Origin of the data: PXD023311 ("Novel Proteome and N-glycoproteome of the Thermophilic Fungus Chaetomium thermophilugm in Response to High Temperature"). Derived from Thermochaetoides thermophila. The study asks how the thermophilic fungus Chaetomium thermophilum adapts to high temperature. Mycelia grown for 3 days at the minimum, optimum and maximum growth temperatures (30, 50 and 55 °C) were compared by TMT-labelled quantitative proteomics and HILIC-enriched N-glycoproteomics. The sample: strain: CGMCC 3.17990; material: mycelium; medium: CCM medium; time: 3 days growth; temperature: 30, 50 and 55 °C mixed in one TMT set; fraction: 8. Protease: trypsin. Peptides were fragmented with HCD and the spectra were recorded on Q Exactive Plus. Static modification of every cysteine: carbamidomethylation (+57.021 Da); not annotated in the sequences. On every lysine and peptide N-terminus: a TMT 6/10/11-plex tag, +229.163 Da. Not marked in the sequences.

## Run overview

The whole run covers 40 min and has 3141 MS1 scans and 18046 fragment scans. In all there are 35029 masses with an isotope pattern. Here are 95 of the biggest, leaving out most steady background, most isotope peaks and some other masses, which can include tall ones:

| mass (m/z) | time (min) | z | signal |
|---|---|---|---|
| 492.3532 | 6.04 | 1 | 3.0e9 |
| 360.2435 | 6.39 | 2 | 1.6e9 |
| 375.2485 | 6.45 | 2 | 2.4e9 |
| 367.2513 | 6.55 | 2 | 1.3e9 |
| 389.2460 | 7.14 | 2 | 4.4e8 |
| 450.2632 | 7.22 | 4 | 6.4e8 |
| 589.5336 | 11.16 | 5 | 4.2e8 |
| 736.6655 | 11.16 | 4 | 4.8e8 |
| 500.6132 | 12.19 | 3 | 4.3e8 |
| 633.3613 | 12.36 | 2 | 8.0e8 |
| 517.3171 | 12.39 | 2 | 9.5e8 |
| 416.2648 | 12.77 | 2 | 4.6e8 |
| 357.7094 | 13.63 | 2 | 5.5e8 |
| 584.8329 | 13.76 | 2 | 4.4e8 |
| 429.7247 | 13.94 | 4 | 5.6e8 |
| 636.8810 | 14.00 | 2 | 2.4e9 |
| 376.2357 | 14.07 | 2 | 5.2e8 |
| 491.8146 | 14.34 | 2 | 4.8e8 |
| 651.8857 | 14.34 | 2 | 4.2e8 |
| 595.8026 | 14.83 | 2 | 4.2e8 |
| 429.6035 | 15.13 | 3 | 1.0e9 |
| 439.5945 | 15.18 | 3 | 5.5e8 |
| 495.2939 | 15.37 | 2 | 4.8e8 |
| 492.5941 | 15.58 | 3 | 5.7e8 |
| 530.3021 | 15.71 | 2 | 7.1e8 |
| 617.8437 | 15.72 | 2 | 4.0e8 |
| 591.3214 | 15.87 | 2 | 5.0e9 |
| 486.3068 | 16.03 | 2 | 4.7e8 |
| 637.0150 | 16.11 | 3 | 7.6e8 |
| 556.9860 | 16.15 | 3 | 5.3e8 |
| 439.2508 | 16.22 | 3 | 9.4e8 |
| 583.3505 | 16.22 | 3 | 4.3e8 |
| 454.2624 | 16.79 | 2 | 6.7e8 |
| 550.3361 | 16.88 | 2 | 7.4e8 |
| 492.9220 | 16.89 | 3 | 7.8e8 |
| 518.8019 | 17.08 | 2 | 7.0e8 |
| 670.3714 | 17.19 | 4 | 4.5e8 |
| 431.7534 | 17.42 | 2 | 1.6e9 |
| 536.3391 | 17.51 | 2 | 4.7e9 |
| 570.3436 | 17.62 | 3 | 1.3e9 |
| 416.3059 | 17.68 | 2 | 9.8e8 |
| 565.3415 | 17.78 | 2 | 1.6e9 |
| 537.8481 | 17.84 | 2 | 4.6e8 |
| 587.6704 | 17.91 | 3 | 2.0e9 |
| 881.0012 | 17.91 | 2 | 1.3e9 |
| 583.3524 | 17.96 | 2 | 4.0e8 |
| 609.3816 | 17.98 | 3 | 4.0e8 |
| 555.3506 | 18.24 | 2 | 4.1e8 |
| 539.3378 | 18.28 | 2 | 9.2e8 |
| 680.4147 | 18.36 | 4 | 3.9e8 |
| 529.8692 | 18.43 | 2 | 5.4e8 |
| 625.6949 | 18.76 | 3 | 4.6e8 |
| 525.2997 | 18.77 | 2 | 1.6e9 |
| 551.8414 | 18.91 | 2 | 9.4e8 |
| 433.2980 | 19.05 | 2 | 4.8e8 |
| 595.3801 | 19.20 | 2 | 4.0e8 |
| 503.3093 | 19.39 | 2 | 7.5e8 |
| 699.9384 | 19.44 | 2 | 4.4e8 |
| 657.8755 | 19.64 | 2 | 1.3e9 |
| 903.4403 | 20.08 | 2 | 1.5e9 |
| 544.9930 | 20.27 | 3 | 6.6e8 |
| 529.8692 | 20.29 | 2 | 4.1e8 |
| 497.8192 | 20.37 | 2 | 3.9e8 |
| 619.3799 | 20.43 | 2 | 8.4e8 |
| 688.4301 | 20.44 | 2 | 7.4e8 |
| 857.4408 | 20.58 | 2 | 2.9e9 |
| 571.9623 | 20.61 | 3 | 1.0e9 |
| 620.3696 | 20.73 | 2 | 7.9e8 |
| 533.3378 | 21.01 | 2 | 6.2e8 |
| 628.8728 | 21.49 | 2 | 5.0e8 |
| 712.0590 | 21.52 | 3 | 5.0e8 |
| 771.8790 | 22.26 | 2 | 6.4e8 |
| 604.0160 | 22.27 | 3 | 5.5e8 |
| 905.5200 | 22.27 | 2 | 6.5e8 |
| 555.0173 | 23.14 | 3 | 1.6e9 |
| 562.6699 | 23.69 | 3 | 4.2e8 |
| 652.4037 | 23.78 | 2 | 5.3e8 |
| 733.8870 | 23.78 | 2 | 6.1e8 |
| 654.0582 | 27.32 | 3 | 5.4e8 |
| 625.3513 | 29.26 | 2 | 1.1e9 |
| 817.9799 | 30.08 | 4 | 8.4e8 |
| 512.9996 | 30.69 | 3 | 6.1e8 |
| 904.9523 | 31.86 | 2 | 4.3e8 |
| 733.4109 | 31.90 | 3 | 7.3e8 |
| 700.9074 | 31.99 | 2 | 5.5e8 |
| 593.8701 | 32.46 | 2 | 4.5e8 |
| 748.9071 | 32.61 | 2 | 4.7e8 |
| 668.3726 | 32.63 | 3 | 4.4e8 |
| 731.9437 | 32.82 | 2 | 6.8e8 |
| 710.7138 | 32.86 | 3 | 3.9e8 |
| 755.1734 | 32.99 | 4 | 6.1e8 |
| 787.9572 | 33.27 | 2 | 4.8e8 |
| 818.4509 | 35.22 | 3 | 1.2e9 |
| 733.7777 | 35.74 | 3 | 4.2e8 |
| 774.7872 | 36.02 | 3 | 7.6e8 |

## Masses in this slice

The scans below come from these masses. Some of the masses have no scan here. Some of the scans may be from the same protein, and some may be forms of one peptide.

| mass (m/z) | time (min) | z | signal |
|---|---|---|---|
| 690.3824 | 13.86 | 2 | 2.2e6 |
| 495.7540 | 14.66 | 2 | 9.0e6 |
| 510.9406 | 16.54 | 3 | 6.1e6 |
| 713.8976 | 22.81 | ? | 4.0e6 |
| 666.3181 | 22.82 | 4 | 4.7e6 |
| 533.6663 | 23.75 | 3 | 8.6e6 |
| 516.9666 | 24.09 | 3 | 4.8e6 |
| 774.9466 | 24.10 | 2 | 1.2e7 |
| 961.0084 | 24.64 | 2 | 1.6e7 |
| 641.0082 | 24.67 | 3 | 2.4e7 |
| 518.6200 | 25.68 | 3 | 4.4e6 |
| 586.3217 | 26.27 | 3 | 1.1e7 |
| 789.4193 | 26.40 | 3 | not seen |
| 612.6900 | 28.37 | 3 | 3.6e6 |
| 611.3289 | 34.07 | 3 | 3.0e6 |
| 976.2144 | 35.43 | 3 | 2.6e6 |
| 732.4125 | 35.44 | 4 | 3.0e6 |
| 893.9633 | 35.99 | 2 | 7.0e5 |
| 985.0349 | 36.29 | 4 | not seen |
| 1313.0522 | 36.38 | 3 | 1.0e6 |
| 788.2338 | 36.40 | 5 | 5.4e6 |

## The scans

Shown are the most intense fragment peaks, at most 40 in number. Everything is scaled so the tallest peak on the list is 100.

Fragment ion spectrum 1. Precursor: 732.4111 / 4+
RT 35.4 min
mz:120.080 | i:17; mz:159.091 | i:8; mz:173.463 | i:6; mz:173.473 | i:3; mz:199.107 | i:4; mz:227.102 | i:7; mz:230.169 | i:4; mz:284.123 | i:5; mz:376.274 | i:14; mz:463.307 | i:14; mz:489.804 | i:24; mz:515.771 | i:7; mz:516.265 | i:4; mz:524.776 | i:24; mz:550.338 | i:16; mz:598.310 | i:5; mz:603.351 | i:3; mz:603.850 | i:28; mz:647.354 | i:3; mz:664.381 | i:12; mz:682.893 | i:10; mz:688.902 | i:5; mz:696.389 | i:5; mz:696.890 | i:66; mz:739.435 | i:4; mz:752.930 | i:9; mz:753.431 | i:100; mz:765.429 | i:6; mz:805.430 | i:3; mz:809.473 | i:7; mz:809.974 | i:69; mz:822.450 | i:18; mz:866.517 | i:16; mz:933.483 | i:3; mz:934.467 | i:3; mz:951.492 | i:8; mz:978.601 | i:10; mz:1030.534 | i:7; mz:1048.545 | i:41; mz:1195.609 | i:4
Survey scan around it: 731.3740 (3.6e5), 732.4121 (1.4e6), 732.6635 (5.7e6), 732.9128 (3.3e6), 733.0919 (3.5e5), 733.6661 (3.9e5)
Peak annotations: 376.274 is y1, 463.307 is y2, 550.338 is y3, 664.381 is y4, 765.429 is y5, 822.450 is y6, 951.492 is y7, 1048.545 is y8, 524.776 is y8 2+, 1195.609 is y9, 598.310 is y9 2+, 978.601 is b4, 489.804 is b4 2+, 603.850 is b6 2+, 696.890 is b7 2+, 753.431 is b8 2+, 809.974 is b9 2+, 866.517 is b10 2+, 647.354 is y4-NH3, 805.430 is y6-NH3, 933.483 is y7-H2O, 934.467 is y7-NH3, 1030.534 is y8-H2O, 515.771 is y8-H2O 2+, 516.265 is y8-NH3 2+, 199.107 is int(PE-CO), 227.102 is int(PE), 284.123 is int(PEG), 120.080 is imm F, 159.091 is imm W, 230.169 is whole tag
Proposed peptide: KYLDPMWLLLFPEGTNSSK (confidence 0.99)

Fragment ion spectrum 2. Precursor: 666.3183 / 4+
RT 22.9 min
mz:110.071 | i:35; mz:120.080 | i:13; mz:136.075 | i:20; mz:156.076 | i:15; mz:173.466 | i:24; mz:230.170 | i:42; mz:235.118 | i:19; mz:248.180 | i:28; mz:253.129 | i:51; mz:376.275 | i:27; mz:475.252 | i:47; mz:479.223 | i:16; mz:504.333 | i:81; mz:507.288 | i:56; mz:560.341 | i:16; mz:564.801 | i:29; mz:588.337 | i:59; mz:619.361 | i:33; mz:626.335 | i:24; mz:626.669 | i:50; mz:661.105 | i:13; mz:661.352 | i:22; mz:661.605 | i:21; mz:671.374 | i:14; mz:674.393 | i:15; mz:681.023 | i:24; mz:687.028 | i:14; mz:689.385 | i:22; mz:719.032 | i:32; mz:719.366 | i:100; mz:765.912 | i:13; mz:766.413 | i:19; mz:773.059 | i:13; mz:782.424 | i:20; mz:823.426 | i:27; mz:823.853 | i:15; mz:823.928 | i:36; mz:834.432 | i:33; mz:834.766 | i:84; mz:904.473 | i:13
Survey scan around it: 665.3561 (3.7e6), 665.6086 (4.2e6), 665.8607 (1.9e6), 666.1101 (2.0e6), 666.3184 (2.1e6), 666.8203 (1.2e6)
Peak annotations: 156.076 is y1, 253.129 is y2, 479.223 is y4, 475.252 is b3, 588.337 is b4, 689.385 is b5, 904.473 is b7, 235.118 is y2-H2O, 671.374 is b5-H2O, 560.341 is a4, 110.071 is imm H, 136.075 is imm Y, 230.170 is whole tag
Proposed peptide: GMGITQSLGWEHYEVHEPEPH (confidence 0.90)

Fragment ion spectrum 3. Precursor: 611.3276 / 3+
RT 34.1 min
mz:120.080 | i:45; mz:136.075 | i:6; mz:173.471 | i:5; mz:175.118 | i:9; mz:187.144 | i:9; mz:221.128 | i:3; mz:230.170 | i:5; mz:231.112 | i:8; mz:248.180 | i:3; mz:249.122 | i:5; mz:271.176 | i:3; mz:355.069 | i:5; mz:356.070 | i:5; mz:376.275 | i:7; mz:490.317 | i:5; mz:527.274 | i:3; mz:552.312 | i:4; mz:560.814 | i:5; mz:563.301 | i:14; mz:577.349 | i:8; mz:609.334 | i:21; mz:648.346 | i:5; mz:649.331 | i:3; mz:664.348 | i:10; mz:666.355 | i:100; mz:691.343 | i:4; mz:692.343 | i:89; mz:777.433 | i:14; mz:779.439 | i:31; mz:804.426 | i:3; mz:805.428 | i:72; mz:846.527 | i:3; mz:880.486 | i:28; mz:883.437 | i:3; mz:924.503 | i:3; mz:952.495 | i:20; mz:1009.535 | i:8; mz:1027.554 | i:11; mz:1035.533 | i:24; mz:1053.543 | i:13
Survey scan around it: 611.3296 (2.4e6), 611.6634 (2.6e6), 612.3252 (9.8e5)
Peak annotations: 175.118 is y1, 552.312 is y4, 609.334 is y5, 666.355 is y6, 779.439 is y7, 880.486 is y8, 1027.554 is y9, 563.301 is b3, 692.343 is b4, 805.428 is b5, 952.495 is b6, 1053.543 is b7, 271.176 is y2-NH3, 648.346 is y6-H2O, 649.331 is y6-NH3, 1009.535 is y9-H2O, 1035.533 is b7-H2O, 664.348 is a4, 777.433 is a5, 924.503 is a6, 221.128 is int(FT-CO), 231.112 is int(FT-H2O), 249.122 is int(FT), 120.080 is imm F, 136.075 is imm Y, 230.170 is whole tag
Proposed peptide: FGEEIFTIGGTYLR (confidence 0.99)

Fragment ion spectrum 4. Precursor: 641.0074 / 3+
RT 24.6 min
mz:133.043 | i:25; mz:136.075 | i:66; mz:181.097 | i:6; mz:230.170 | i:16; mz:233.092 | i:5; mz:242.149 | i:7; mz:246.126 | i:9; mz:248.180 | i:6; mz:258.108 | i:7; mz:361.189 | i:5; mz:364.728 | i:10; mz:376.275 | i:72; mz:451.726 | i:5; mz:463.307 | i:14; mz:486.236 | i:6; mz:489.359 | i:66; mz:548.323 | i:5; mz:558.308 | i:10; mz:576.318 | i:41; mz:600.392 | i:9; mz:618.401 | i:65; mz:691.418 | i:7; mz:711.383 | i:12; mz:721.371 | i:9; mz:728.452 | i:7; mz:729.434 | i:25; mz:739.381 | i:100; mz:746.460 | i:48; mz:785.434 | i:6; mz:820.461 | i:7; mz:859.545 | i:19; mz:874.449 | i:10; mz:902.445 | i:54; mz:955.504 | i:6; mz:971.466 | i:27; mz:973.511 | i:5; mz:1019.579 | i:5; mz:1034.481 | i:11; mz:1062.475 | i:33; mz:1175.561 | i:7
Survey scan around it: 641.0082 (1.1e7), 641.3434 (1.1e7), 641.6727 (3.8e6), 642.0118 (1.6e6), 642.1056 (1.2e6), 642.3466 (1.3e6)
Peak annotations: 376.275 is y1, 489.359 is y2, 618.401 is y3, 746.460 is y4, 859.545 is y5, 1019.579 is y6, 576.318 is b4, 739.381 is b5, 902.445 is b6, 1062.475 is b7, 1175.561 is b8, 600.392 is y3-H2O, 728.452 is y4-H2O, 729.434 is y4-NH3, 364.728 is y4-H2O 2+, 558.308 is b4-H2O, 721.371 is b5-H2O, 548.323 is a4, 711.383 is a5, 874.449 is a6, 1034.481 is a7, 242.149 is int(LQ), 258.108 is int(QE), 133.043 is imm C(cam), 136.075 is imm Y, 230.170 is whole tag
Proposed peptide: STGTYYCLQELK (confidence 0.99)

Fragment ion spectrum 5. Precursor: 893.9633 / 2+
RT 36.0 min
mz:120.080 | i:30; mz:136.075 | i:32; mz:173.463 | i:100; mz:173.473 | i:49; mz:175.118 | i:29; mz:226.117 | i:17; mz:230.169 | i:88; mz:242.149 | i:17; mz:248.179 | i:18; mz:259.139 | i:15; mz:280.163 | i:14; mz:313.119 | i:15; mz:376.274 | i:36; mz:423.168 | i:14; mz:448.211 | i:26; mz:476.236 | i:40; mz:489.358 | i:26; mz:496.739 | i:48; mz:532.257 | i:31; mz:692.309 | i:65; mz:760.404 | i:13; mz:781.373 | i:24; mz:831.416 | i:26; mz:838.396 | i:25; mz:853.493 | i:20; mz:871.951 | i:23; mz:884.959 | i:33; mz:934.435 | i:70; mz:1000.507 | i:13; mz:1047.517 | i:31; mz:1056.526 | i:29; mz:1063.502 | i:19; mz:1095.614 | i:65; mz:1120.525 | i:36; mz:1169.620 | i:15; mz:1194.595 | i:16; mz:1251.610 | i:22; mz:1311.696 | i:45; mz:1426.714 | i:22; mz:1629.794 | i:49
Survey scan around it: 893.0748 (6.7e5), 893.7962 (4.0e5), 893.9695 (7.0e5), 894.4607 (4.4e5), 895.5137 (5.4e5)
Peak annotations: 175.118 is y1, 853.493 is y7, 1095.614 is y9, 1311.696 is y11, 1426.714 is y12, 476.236 is b2, 692.309 is b4, 934.435 is b6, 1047.517 is b7, 1194.595 is b8, 1251.610 is b9, 259.139 is y2-NH3, 884.959 is parent-H2O 2+, 120.080 is imm F, 230.169 is whole tag
Proposed peptide: MDTDLEIFGFLTR (confidence 0.99)

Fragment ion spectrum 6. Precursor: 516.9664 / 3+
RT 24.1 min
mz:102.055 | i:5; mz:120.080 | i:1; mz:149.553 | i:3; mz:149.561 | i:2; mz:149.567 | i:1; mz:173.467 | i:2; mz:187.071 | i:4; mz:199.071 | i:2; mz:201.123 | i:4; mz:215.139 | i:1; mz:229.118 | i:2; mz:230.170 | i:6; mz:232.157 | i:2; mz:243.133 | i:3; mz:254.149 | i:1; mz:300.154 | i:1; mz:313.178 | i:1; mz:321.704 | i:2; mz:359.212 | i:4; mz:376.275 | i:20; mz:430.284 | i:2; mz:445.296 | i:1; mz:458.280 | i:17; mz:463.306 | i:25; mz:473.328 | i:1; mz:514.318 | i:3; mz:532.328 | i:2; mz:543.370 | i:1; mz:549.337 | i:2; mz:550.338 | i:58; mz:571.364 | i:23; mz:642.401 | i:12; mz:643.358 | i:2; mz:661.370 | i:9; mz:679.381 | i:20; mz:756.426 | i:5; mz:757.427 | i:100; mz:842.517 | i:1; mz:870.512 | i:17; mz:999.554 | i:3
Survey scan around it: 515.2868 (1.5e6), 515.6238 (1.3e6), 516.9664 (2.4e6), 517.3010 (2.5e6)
Peak annotations: 376.275 is y1, 463.306 is y2, 232.157 is y2 2+, 550.338 is y3, 679.381 is y4, 359.212 is b1, 458.280 is b2, 571.364 is b3, 642.401 is b4, 757.427 is b5, 870.512 is b6, 999.554 is b7, 445.296 is y2-H2O, 532.328 is y3-H2O, 661.370 is y4-H2O, 430.284 is a2, 543.370 is a3, 842.517 is a6, 187.071 is int(AD), 201.123 is int(DL-CO), 215.139 is int(LE-CO), 229.118 is int(DL), 243.133 is int(LE), 300.154 is int(IAD), 102.055 is imm E, 230.170 is whole tag
Proposed peptide: EVIADLESSK (confidence 0.99)

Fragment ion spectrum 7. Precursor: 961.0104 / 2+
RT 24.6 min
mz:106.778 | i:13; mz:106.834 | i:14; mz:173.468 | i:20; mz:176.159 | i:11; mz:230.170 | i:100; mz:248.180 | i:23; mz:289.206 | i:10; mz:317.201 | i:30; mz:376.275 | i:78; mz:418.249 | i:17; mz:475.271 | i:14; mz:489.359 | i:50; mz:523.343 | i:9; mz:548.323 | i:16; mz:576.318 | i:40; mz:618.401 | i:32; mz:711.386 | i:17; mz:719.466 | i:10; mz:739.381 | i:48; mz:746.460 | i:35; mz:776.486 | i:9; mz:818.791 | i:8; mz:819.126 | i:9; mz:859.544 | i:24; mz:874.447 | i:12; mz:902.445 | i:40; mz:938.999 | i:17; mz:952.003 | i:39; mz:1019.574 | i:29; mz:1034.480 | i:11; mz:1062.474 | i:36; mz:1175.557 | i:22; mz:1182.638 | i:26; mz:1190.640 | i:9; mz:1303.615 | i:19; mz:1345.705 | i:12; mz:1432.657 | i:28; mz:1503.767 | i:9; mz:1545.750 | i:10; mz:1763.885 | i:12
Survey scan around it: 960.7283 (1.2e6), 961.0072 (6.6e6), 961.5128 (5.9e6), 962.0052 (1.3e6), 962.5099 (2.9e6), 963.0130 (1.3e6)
Same neutral mass as scan 4, in a different charge state and at about the same time. Recurring here: scan 4's b7, b8, y1, y2, y3, y4, y5 and y6.
Peak annotations: 376.275 is y1, 489.359 is y2, 618.401 is y3, 746.460 is y4, 859.544 is y5, 1019.574 is y6, 1182.638 is y7, 1345.705 is y8, 1503.767 is y10, 317.201 is b1, 418.249 is b2, 475.271 is b3, 576.318 is b4, 739.381 is b5, 902.445 is b6, 1062.474 is b7, 1175.557 is b8, 1303.615 is b9, 1432.657 is b10, 1545.750 is b11, 289.206 is a1, 548.323 is a4, 711.386 is a5, 874.447 is a6, 1034.480 is a7, 952.003 is parent-H2O 2+, 230.170 is whole tag
Proposed peptide: STGTYYCLQELK (confidence 0.99)

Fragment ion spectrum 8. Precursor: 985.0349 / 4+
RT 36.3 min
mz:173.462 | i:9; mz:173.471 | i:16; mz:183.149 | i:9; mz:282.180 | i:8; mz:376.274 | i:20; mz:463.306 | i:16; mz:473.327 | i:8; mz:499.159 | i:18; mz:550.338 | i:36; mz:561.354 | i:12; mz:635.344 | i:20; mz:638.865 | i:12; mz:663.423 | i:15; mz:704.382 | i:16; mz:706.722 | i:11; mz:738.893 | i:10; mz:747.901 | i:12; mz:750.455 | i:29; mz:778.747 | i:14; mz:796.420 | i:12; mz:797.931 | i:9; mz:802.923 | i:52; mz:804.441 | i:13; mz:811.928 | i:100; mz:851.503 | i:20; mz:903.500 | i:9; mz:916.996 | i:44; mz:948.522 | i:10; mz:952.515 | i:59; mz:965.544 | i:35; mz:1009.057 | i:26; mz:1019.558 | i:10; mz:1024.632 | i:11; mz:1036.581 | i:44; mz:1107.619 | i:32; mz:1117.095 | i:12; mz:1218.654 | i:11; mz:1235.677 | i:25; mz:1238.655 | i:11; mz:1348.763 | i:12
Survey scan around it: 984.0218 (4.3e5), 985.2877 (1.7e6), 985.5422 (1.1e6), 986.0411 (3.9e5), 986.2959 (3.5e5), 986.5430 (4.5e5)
Peak annotations: 376.274 is y1, 463.306 is y2, 550.338 is y3, 663.423 is y4, 750.455 is y5, 851.503 is y6, 965.544 is y7, 1036.581 is y8, 1107.619 is y9, 1235.677 is y10, 1348.763 is y11, 1024.632 is b9, 638.865 is b11 2+, 704.382 is b12 2+, 747.901 is b13 2+, 811.928 is b14 2+, 916.996 is b16 2+, 952.515 is b17 2+, 1009.057 is b18 2+, 1117.095 is b20 2+, 1238.655 is b23 2+, 948.522 is y7-NH3, 1019.558 is y8-NH3, 1218.654 is y10-NH3, 738.893 is b13-H2O 2+, 802.923 is b14-H2O 2+, 282.180 is int(PIA)
Proposed peptide: AAAAAVQVLHDMSQPIALTDTAALLQAANTSLSSK (confidence 0.90)

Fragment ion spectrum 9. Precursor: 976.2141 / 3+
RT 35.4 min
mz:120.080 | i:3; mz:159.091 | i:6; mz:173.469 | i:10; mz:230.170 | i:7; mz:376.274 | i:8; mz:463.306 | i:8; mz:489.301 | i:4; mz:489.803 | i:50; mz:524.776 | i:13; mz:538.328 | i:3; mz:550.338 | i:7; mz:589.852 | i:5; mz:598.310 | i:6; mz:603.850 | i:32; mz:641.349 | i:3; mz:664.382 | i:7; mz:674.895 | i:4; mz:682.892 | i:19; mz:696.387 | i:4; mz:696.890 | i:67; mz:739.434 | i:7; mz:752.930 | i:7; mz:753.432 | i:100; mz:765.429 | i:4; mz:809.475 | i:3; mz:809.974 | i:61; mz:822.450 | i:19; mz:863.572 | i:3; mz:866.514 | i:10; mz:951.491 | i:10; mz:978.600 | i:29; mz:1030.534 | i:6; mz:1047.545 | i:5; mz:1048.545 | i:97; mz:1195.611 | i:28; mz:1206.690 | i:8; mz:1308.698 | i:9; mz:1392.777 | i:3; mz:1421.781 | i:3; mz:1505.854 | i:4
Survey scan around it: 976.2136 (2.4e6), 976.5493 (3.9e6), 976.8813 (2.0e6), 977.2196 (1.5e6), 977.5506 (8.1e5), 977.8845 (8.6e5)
The same neutral mass as scan 1, in a different charge state and at about the same time. Recurring here: scan 1's y4, y5, y6, y7, y8, y8 2+, y9 and y9 2+.
Peak annotations: 376.274 is y1, 463.306 is y2, 550.338 is y3, 664.382 is y4, 765.429 is y5, 822.450 is y6, 951.491 is y7, 1048.545 is y8, 524.776 is y8 2+, 1195.611 is y9, 598.310 is y9 2+, 1308.698 is y10, 1421.781 is y11, 863.572 is b3, 978.600 is b4, 489.803 is b4 2+, 538.328 is b5 2+, 1206.690 is b6, 603.850 is b6 2+, 1392.777 is b7, 696.890 is b7 2+, 1505.854 is b8, 753.432 is b8 2+, 809.974 is b9 2+, 866.514 is b10 2+, 1030.534 is y8-H2O, 641.349 is int(PMWLL), 120.080 is imm F, 159.091 is imm W, 230.170 is whole tag
Proposed peptide: KYLDPMWLLLFPEGTNSSK (confidence 0.99)

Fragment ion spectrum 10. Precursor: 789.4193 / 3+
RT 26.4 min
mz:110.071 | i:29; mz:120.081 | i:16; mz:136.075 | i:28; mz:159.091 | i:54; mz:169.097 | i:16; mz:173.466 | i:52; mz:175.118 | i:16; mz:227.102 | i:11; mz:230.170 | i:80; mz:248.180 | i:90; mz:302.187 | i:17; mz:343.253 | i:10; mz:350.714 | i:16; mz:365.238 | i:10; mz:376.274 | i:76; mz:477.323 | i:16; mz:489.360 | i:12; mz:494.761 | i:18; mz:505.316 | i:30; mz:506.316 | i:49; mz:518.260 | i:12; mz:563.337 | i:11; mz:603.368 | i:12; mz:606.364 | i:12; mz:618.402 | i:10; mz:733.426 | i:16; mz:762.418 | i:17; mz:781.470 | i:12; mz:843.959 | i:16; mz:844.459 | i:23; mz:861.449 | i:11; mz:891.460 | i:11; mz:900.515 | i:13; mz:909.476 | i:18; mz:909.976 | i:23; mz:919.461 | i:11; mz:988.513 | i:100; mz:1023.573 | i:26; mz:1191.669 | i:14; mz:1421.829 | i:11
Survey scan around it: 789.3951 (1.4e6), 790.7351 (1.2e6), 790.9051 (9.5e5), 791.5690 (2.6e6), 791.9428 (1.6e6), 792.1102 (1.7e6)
Peak annotations: 376.274 is y1, 505.316 is y2, 762.418 is y4, 891.460 is y5, 988.513 is y6, 494.761 is y6 2+, 343.253 is b1, 506.316 is b2, 603.368 is b3, 1023.573 is b7, 1191.669 is b9, 169.097 is int(PA), 227.102 is int(PE), 518.260 is int(PPPPE), 136.075 is imm Y, 159.091 is imm W, 230.170 is whole tag
Proposed peptide: IYPPPPEPAWPEEQEK with an M+1 precursor (confidence 0.99)

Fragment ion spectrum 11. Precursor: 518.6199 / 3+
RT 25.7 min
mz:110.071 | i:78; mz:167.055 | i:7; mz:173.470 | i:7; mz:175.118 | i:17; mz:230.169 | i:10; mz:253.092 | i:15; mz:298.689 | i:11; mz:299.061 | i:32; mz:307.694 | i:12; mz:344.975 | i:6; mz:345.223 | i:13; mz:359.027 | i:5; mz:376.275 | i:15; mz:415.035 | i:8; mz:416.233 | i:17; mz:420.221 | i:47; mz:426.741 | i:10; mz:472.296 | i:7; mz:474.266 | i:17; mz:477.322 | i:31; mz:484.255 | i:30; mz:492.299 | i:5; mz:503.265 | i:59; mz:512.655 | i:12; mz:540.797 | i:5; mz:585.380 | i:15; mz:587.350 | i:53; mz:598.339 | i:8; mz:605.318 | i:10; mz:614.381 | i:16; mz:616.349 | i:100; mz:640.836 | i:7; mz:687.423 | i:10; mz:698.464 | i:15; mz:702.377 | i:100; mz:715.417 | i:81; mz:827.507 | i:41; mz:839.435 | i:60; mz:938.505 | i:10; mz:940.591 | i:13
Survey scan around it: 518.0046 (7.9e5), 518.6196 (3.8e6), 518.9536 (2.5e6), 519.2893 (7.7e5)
Peak annotations: 175.118 is y1, 345.223 is y3, 474.266 is y4, 587.350 is y5, 702.377 is y6, 839.435 is y7, 420.221 is y7 2+, 938.505 is y8, 416.233 is b2, 503.265 is b3, 616.349 is b4, 715.417 is b5, 426.741 is b6 2+, 484.255 is b7 2+, 540.797 is b8 2+, 605.318 is b9 2+, 640.836 is b10 2+, 598.339 is b4-H2O, 687.423 is a5, 253.092 is int(HD), 110.071 is imm H, 230.169 is whole tag
Proposed peptide: ADSIVHDLEAVR (confidence 0.99)

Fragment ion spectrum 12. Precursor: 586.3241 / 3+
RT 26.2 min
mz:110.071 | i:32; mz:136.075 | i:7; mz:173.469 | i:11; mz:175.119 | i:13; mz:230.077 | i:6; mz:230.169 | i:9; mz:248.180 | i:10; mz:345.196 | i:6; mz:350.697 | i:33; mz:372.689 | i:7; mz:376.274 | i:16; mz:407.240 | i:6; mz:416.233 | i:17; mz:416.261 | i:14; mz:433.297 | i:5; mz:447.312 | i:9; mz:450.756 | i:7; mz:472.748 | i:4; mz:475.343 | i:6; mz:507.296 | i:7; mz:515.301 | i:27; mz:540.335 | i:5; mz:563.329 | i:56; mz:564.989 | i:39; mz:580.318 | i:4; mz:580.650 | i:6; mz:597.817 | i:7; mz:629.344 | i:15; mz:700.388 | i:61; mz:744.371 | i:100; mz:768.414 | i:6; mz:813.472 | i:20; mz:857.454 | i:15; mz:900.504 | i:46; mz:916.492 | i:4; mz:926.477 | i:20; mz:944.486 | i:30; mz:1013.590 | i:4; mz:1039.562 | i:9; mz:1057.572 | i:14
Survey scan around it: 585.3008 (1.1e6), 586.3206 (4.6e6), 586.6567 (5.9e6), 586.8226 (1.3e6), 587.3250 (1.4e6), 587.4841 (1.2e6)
Peak annotations: 175.119 is y1, 416.261 is y3, 563.329 is y4, 700.388 is y5, 350.697 is y5 2+, 813.472 is y6, 407.240 is y6 2+, 900.504 is y7, 450.756 is y7 2+, 1013.590 is y8, 507.296 is y8 2+, 345.196 is b1, 416.233 is b2, 515.301 is b3, 629.344 is b4, 744.371 is b5, 857.454 is b6, 944.486 is b7, 1057.572 is b8, 597.817 is b9 2+, 926.477 is b7-H2O, 1039.562 is b8-H2O, 916.492 is a7, 580.318 is parent-H2O 3+, 580.650 is parent-NH3 3+, 230.077 is int(ND), 110.071 is imm H, 230.169 is whole tag
Proposed peptide: DAVNDLSLHFLQR (confidence 0.99)

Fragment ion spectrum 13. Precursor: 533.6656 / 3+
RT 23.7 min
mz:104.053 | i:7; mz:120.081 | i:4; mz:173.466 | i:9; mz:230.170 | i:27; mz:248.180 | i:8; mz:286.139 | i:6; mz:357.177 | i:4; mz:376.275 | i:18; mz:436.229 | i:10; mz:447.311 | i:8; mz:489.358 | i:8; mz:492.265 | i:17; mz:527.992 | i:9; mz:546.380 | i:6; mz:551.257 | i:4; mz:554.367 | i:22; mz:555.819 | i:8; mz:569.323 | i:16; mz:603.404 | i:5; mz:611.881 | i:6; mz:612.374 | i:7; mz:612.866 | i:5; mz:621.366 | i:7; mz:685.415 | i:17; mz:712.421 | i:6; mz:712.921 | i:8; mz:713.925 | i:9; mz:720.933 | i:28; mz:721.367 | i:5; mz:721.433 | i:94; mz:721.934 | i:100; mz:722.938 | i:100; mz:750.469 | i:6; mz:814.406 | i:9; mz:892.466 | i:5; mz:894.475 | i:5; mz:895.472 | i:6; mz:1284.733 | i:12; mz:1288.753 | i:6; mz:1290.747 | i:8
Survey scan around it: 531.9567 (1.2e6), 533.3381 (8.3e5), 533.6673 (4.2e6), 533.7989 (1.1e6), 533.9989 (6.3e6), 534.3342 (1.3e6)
Peak annotations: 376.275 is y1, 489.358 is y2, 603.404 is y3, 750.469 is y4, 554.367 is y5 2+, 611.881 is y6 2+, 492.265 is b2, 555.819 is b5 2+, 527.992 is parent-NH3 3+, 120.081 is imm F, 230.170 is whole tag
Proposed peptide: FDKFNLK (confidence 0.99)

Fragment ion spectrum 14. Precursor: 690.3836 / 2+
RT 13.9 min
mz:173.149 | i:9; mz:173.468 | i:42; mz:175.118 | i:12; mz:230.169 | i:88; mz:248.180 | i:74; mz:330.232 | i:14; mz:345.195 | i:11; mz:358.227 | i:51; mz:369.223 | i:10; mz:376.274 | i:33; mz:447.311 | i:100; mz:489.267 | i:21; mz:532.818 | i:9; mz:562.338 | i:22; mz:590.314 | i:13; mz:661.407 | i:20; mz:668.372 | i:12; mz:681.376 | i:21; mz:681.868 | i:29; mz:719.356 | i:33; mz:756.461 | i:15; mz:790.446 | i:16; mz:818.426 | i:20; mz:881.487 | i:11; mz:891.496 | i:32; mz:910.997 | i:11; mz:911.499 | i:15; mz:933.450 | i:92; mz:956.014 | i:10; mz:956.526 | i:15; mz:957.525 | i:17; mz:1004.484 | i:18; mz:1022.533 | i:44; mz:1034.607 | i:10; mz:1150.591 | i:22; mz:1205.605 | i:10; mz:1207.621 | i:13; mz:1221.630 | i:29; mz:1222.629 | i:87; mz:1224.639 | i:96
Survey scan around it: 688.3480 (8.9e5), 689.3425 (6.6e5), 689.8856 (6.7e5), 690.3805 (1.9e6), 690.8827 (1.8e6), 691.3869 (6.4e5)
Peak annotations: 376.274 is y1, 447.311 is y2, 562.338 is y3, 661.407 is y4, 790.446 is y5, 891.496 is y6, 1022.533 is y7, 358.227 is b1, 489.267 is b2, 590.314 is b3, 719.356 is b4, 818.426 is b5, 933.450 is b6, 1004.484 is b7, 330.232 is a1, 681.376 is parent-H2O 2+, 681.868 is parent-NH3 2+, 230.169 is whole tag
Proposed peptide: QMTEVDAK (confidence 0.99)

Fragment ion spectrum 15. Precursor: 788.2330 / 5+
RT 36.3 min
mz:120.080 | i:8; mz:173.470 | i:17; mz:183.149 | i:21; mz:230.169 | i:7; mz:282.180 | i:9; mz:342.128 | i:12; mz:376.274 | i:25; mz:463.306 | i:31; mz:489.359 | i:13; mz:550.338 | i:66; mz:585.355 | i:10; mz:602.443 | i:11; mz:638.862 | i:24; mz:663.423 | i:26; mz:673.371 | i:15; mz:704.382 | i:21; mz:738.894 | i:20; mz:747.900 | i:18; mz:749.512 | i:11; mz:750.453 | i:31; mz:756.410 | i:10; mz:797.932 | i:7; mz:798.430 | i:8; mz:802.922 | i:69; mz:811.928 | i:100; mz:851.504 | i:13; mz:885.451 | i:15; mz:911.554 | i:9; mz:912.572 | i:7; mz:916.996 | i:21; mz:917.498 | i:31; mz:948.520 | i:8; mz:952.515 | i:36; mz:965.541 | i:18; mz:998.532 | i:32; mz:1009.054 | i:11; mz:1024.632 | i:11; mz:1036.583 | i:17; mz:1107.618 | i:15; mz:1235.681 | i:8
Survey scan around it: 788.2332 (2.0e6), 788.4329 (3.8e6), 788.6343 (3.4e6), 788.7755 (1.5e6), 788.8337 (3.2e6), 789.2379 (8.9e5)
Same neutral mass as scan 8, at another charge and at about the same time. Recurring here: that scan's y3, y4, y5, y6, y7, y8, y9 and y10.
Peak annotations: 376.274 is y1, 463.306 is y2, 550.338 is y3, 663.423 is y4, 750.453 is y5, 851.504 is y6, 965.541 is y7, 1036.583 is y8, 1107.618 is y9, 1235.681 is y10, 585.355 is b5, 911.554 is b8, 1024.632 is b9, 638.862 is b11 2+, 704.382 is b12 2+, 747.900 is b13 2+, 811.928 is b14 2+, 916.996 is b16 2+, 952.515 is b17 2+, 1009.054 is b18 2+, 948.520 is y7-NH3, 738.894 is b13-H2O 2+, 802.922 is b14-H2O 2+, 282.180 is int(PIA), 230.169 is whole tag, 917.498 is b16 2+ isotope
Proposed peptide: AAAAAVQVLHDMSQPIALTDTAALLQAANTSLSSK (confidence 0.99)

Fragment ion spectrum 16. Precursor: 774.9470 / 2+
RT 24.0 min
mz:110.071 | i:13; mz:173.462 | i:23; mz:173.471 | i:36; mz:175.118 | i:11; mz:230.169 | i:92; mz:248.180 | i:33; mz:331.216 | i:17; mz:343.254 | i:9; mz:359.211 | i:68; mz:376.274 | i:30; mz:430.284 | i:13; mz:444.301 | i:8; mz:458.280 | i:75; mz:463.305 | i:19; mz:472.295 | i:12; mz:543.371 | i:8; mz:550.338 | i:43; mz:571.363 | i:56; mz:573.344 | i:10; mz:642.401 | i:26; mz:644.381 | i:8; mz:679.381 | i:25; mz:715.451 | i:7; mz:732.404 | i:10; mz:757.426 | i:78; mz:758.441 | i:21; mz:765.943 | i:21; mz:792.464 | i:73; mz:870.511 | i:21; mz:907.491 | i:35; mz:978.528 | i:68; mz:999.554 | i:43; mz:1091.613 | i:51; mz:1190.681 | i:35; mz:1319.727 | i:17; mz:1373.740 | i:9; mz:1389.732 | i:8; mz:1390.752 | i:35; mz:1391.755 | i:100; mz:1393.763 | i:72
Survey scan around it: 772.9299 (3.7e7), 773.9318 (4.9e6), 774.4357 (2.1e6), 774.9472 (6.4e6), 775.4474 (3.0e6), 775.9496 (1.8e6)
The same neutral mass as scan 6, at another charge and at about the same time. Recurring here: scan 6's b4, b5, b6, b7, y1, y2, y3 and y4.
Peak annotations: 376.274 is y1, 463.305 is y2, 550.338 is y3, 679.381 is y4, 792.464 is y5, 907.491 is y6, 978.528 is y7, 1091.613 is y8, 1190.681 is y9, 359.211 is b1, 458.280 is b2, 571.363 is b3, 642.401 is b4, 757.426 is b5, 870.511 is b6, 999.554 is b7, 331.216 is a1, 430.284 is a2, 543.371 is a3, 765.943 is parent-H2O 2+, 230.169 is whole tag
Proposed peptide: EVIADLESSK (confidence 0.99)

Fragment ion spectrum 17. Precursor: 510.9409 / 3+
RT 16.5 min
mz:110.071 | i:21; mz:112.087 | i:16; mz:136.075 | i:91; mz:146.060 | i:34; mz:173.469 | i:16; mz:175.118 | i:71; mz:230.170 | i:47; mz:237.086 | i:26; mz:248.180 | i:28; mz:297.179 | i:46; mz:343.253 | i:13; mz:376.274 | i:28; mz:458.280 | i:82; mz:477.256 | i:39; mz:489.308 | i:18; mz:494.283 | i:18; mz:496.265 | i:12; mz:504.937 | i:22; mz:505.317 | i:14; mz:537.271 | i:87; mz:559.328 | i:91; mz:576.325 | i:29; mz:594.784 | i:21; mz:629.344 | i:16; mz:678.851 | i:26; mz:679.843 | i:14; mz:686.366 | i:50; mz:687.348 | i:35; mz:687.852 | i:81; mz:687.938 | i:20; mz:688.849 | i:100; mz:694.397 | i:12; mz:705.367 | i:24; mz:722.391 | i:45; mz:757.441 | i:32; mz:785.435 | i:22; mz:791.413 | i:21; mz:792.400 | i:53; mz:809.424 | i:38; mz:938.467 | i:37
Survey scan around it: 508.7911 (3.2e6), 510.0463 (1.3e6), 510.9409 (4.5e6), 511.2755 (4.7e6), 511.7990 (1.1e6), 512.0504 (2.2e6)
Peak annotations: 175.118 is y1, 494.283 is y3, 297.179 is y4 2+, 537.271 is y8 2+, 594.784 is y9 2+, 343.253 is b1, 458.280 is b2, 559.328 is b3, 722.391 is b4, 809.424 is b5, 938.467 is b6, 678.851 is b9 2+, 477.256 is y3-NH3, 576.325 is y4-NH3, 705.367 is y5-NH3, 792.400 is y6-NH3, 791.413 is b5-H2O, 694.397 is a4, 504.937 is parent-H2O 3+, 112.087 is imm R-NH3, 136.075 is imm Y, 230.170 is whole tag
Proposed peptide: LDTYSEVYRR (confidence 0.99)

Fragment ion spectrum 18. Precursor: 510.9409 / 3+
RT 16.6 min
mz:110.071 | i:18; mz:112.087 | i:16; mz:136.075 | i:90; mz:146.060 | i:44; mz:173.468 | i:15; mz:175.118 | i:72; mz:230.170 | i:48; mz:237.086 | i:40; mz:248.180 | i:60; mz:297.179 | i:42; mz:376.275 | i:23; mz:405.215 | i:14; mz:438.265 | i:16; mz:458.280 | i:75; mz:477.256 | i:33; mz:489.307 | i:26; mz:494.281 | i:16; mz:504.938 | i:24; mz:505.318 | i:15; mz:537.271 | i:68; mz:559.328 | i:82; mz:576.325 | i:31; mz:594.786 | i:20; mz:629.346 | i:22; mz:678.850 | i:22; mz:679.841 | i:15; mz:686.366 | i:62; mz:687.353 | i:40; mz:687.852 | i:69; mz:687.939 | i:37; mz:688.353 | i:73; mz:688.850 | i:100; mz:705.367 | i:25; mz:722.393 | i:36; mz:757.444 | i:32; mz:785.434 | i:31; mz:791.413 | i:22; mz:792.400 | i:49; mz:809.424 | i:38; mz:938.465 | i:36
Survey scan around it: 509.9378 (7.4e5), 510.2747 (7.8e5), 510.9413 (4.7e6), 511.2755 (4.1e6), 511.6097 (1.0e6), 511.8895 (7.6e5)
Same precursor as scan 17 and at about the same time. The peaks in common include that scan's b5, b6, b9 2+, y1, y3, y4 2+, y8 2+ and y9 2+.
Peak annotations: 175.118 is y1, 494.281 is y3, 297.179 is y4 2+, 405.215 is y6 2+, 537.271 is y8 2+, 594.786 is y9 2+, 458.280 is b2, 559.328 is b3, 722.393 is b4, 809.424 is b5, 938.465 is b6, 678.850 is b9 2+, 477.256 is y3-NH3, 576.325 is y4-NH3, 705.367 is y5-NH3, 792.400 is y6-NH3, 791.413 is b5-H2O, 504.938 is parent-H2O 3+, 112.087 is imm R-NH3, 136.075 is imm Y, 230.170 is whole tag
Proposed peptide: LDTYSEVYRR (confidence 0.99)

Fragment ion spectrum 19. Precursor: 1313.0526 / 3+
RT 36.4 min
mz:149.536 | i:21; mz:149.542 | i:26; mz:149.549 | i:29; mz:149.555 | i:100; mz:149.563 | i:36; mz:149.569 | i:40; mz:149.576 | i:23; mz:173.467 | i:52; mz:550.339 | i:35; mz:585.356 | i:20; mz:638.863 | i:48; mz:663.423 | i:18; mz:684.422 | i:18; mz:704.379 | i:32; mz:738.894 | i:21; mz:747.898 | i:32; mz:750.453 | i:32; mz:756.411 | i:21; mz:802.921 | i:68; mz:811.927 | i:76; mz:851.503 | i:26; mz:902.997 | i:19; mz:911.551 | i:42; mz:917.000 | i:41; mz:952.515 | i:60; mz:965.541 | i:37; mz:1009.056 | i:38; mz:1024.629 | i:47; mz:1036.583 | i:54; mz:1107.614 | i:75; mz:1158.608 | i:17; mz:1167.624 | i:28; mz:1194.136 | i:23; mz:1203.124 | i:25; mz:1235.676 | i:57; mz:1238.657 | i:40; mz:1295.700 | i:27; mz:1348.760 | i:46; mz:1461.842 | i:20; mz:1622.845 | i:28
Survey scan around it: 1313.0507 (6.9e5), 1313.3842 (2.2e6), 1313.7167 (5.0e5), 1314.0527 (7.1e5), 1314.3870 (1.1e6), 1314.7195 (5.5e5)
The same neutral mass as scan 15, at another charge and at about the same time. Recurring here: scan 15's y3, y4, y5, y6, y7, y8, y9 and y10.
Peak annotations: 550.339 is y3, 663.423 is y4, 750.453 is y5, 851.503 is y6, 965.541 is y7, 1036.583 is y8, 1107.614 is y9, 1235.676 is y10, 1348.760 is y11, 1461.842 is y12, 585.356 is b5, 684.422 is b6, 911.551 is b8, 1024.629 is b9, 638.863 is b11 2+, 704.379 is b12 2+, 747.898 is b13 2+, 1622.845 is b14, 811.927 is b14 2+, 917.000 is b16 2+, 952.515 is b17 2+, 1009.056 is b18 2+, 1167.624 is b21 2+, 1203.124 is b22 2+, 1238.657 is b23 2+, 738.894 is b13-H2O 2+, 802.921 is b14-H2O 2+, 1158.608 is b21-H2O 2+, 1194.136 is b22-H2O 2+
Proposed peptide: AAAAAVQVLHDMSQPIALTDTAALLQAANTSLSSK (confidence 0.99)

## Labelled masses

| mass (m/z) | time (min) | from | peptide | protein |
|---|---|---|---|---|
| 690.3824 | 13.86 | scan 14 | QMTEVDAK | AMP deaminase (G0RZJ7) |
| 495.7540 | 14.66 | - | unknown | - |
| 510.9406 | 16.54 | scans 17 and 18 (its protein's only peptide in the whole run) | LDTYSEVYRR | 40S ribosomal protein S7 (G0S8C4) (rests on one peptide) |
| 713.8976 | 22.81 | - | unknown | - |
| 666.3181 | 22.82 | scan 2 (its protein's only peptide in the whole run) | GMGITQSLGWEHYEVHEPEPH | Cyclin-dependent kinases regulatory subunit (G0SCV6) (rests on one peptide) |
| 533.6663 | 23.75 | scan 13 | FDKFNLK | AMP deaminase (G0RZJ7) |
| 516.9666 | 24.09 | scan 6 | EVIADLESSK | AMP deaminase (G0RZJ7) |
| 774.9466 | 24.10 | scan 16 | EVIADLESSK | AMP deaminase (G0RZJ7) |
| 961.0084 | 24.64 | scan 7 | STGTYYCLQELK | Acyltransferase-like protein (G0SH37) |
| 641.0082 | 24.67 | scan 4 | STGTYYCLQELK | Acyltransferase-like protein (G0SH37) |
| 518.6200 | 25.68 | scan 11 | ADSIVHDLEAVR | Aminopeptidase-like protein (G0SGR2) |
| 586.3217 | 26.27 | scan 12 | DAVNDLSLHFLQR | T-complex protein 1 subunit delta (G0SBR0) |
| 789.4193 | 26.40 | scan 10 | IYPPPPEPAWPEEQEK with an M+1 precursor | AMP deaminase (G0RZJ7) |
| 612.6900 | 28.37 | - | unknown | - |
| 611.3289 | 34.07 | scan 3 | FGEEIFTIGGTYLR | Acyltransferase-like protein (G0SH37) |
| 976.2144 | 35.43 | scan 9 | KYLDPMWLLLFPEGTNSSK | Acyltransferase-like protein (G0SH37) |
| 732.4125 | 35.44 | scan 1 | KYLDPMWLLLFPEGTNSSK | Acyltransferase-like protein (G0SH37) |
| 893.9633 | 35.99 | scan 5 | MDTDLEIFGFLTR | Aminopeptidase-like protein (G0SGR2) |
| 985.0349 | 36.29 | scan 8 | AAAAAVQVLHDMSQPIALTDTAALLQAANTSLSSK | T-complex protein 1 subunit delta (G0SBR0) |
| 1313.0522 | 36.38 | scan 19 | AAAAAVQVLHDMSQPIALTDTAALLQAANTSLSSK | T-complex protein 1 subunit delta (G0SBR0) |
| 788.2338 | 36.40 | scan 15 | AAAAAVQVLHDMSQPIALTDTAALLQAANTSLSSK | T-complex protein 1 subunit delta (G0SBR0) |

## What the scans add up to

- Scans 1, 3, 4, 7 and 9: 3 peptides of Acyltransferase-like protein (CTHT_0068560, G0SH37, Chaetomium thermophilum). These scans cover residues 219-237, 263-274 and 295-308 of its 416 residues.
- Scans 5 and 11: 2 peptides of Aminopeptidase-like protein (CTHT_0067260, G0SGR2, Chaetomium thermophilum). These scans cover residues 152-163 and 296-308 of its 501 residues.
- Scans 6, 10, 13, 14 and 16: 4 peptides of AMP deaminase (CTHT_0003200, G0RZJ7, Chaetomium thermophilum). These scans cover residues 138-145, 326-341, 590-596 and 627-636 of its 1142 residues.
- Scans 8, 12, 15 and 19: 2 peptides of T-complex protein 1 subunit delta (CTHT_0054460, G0SBR0, Chaetomium thermophilum). These scans cover residues 156-190 and 325-337 of its 557 residues.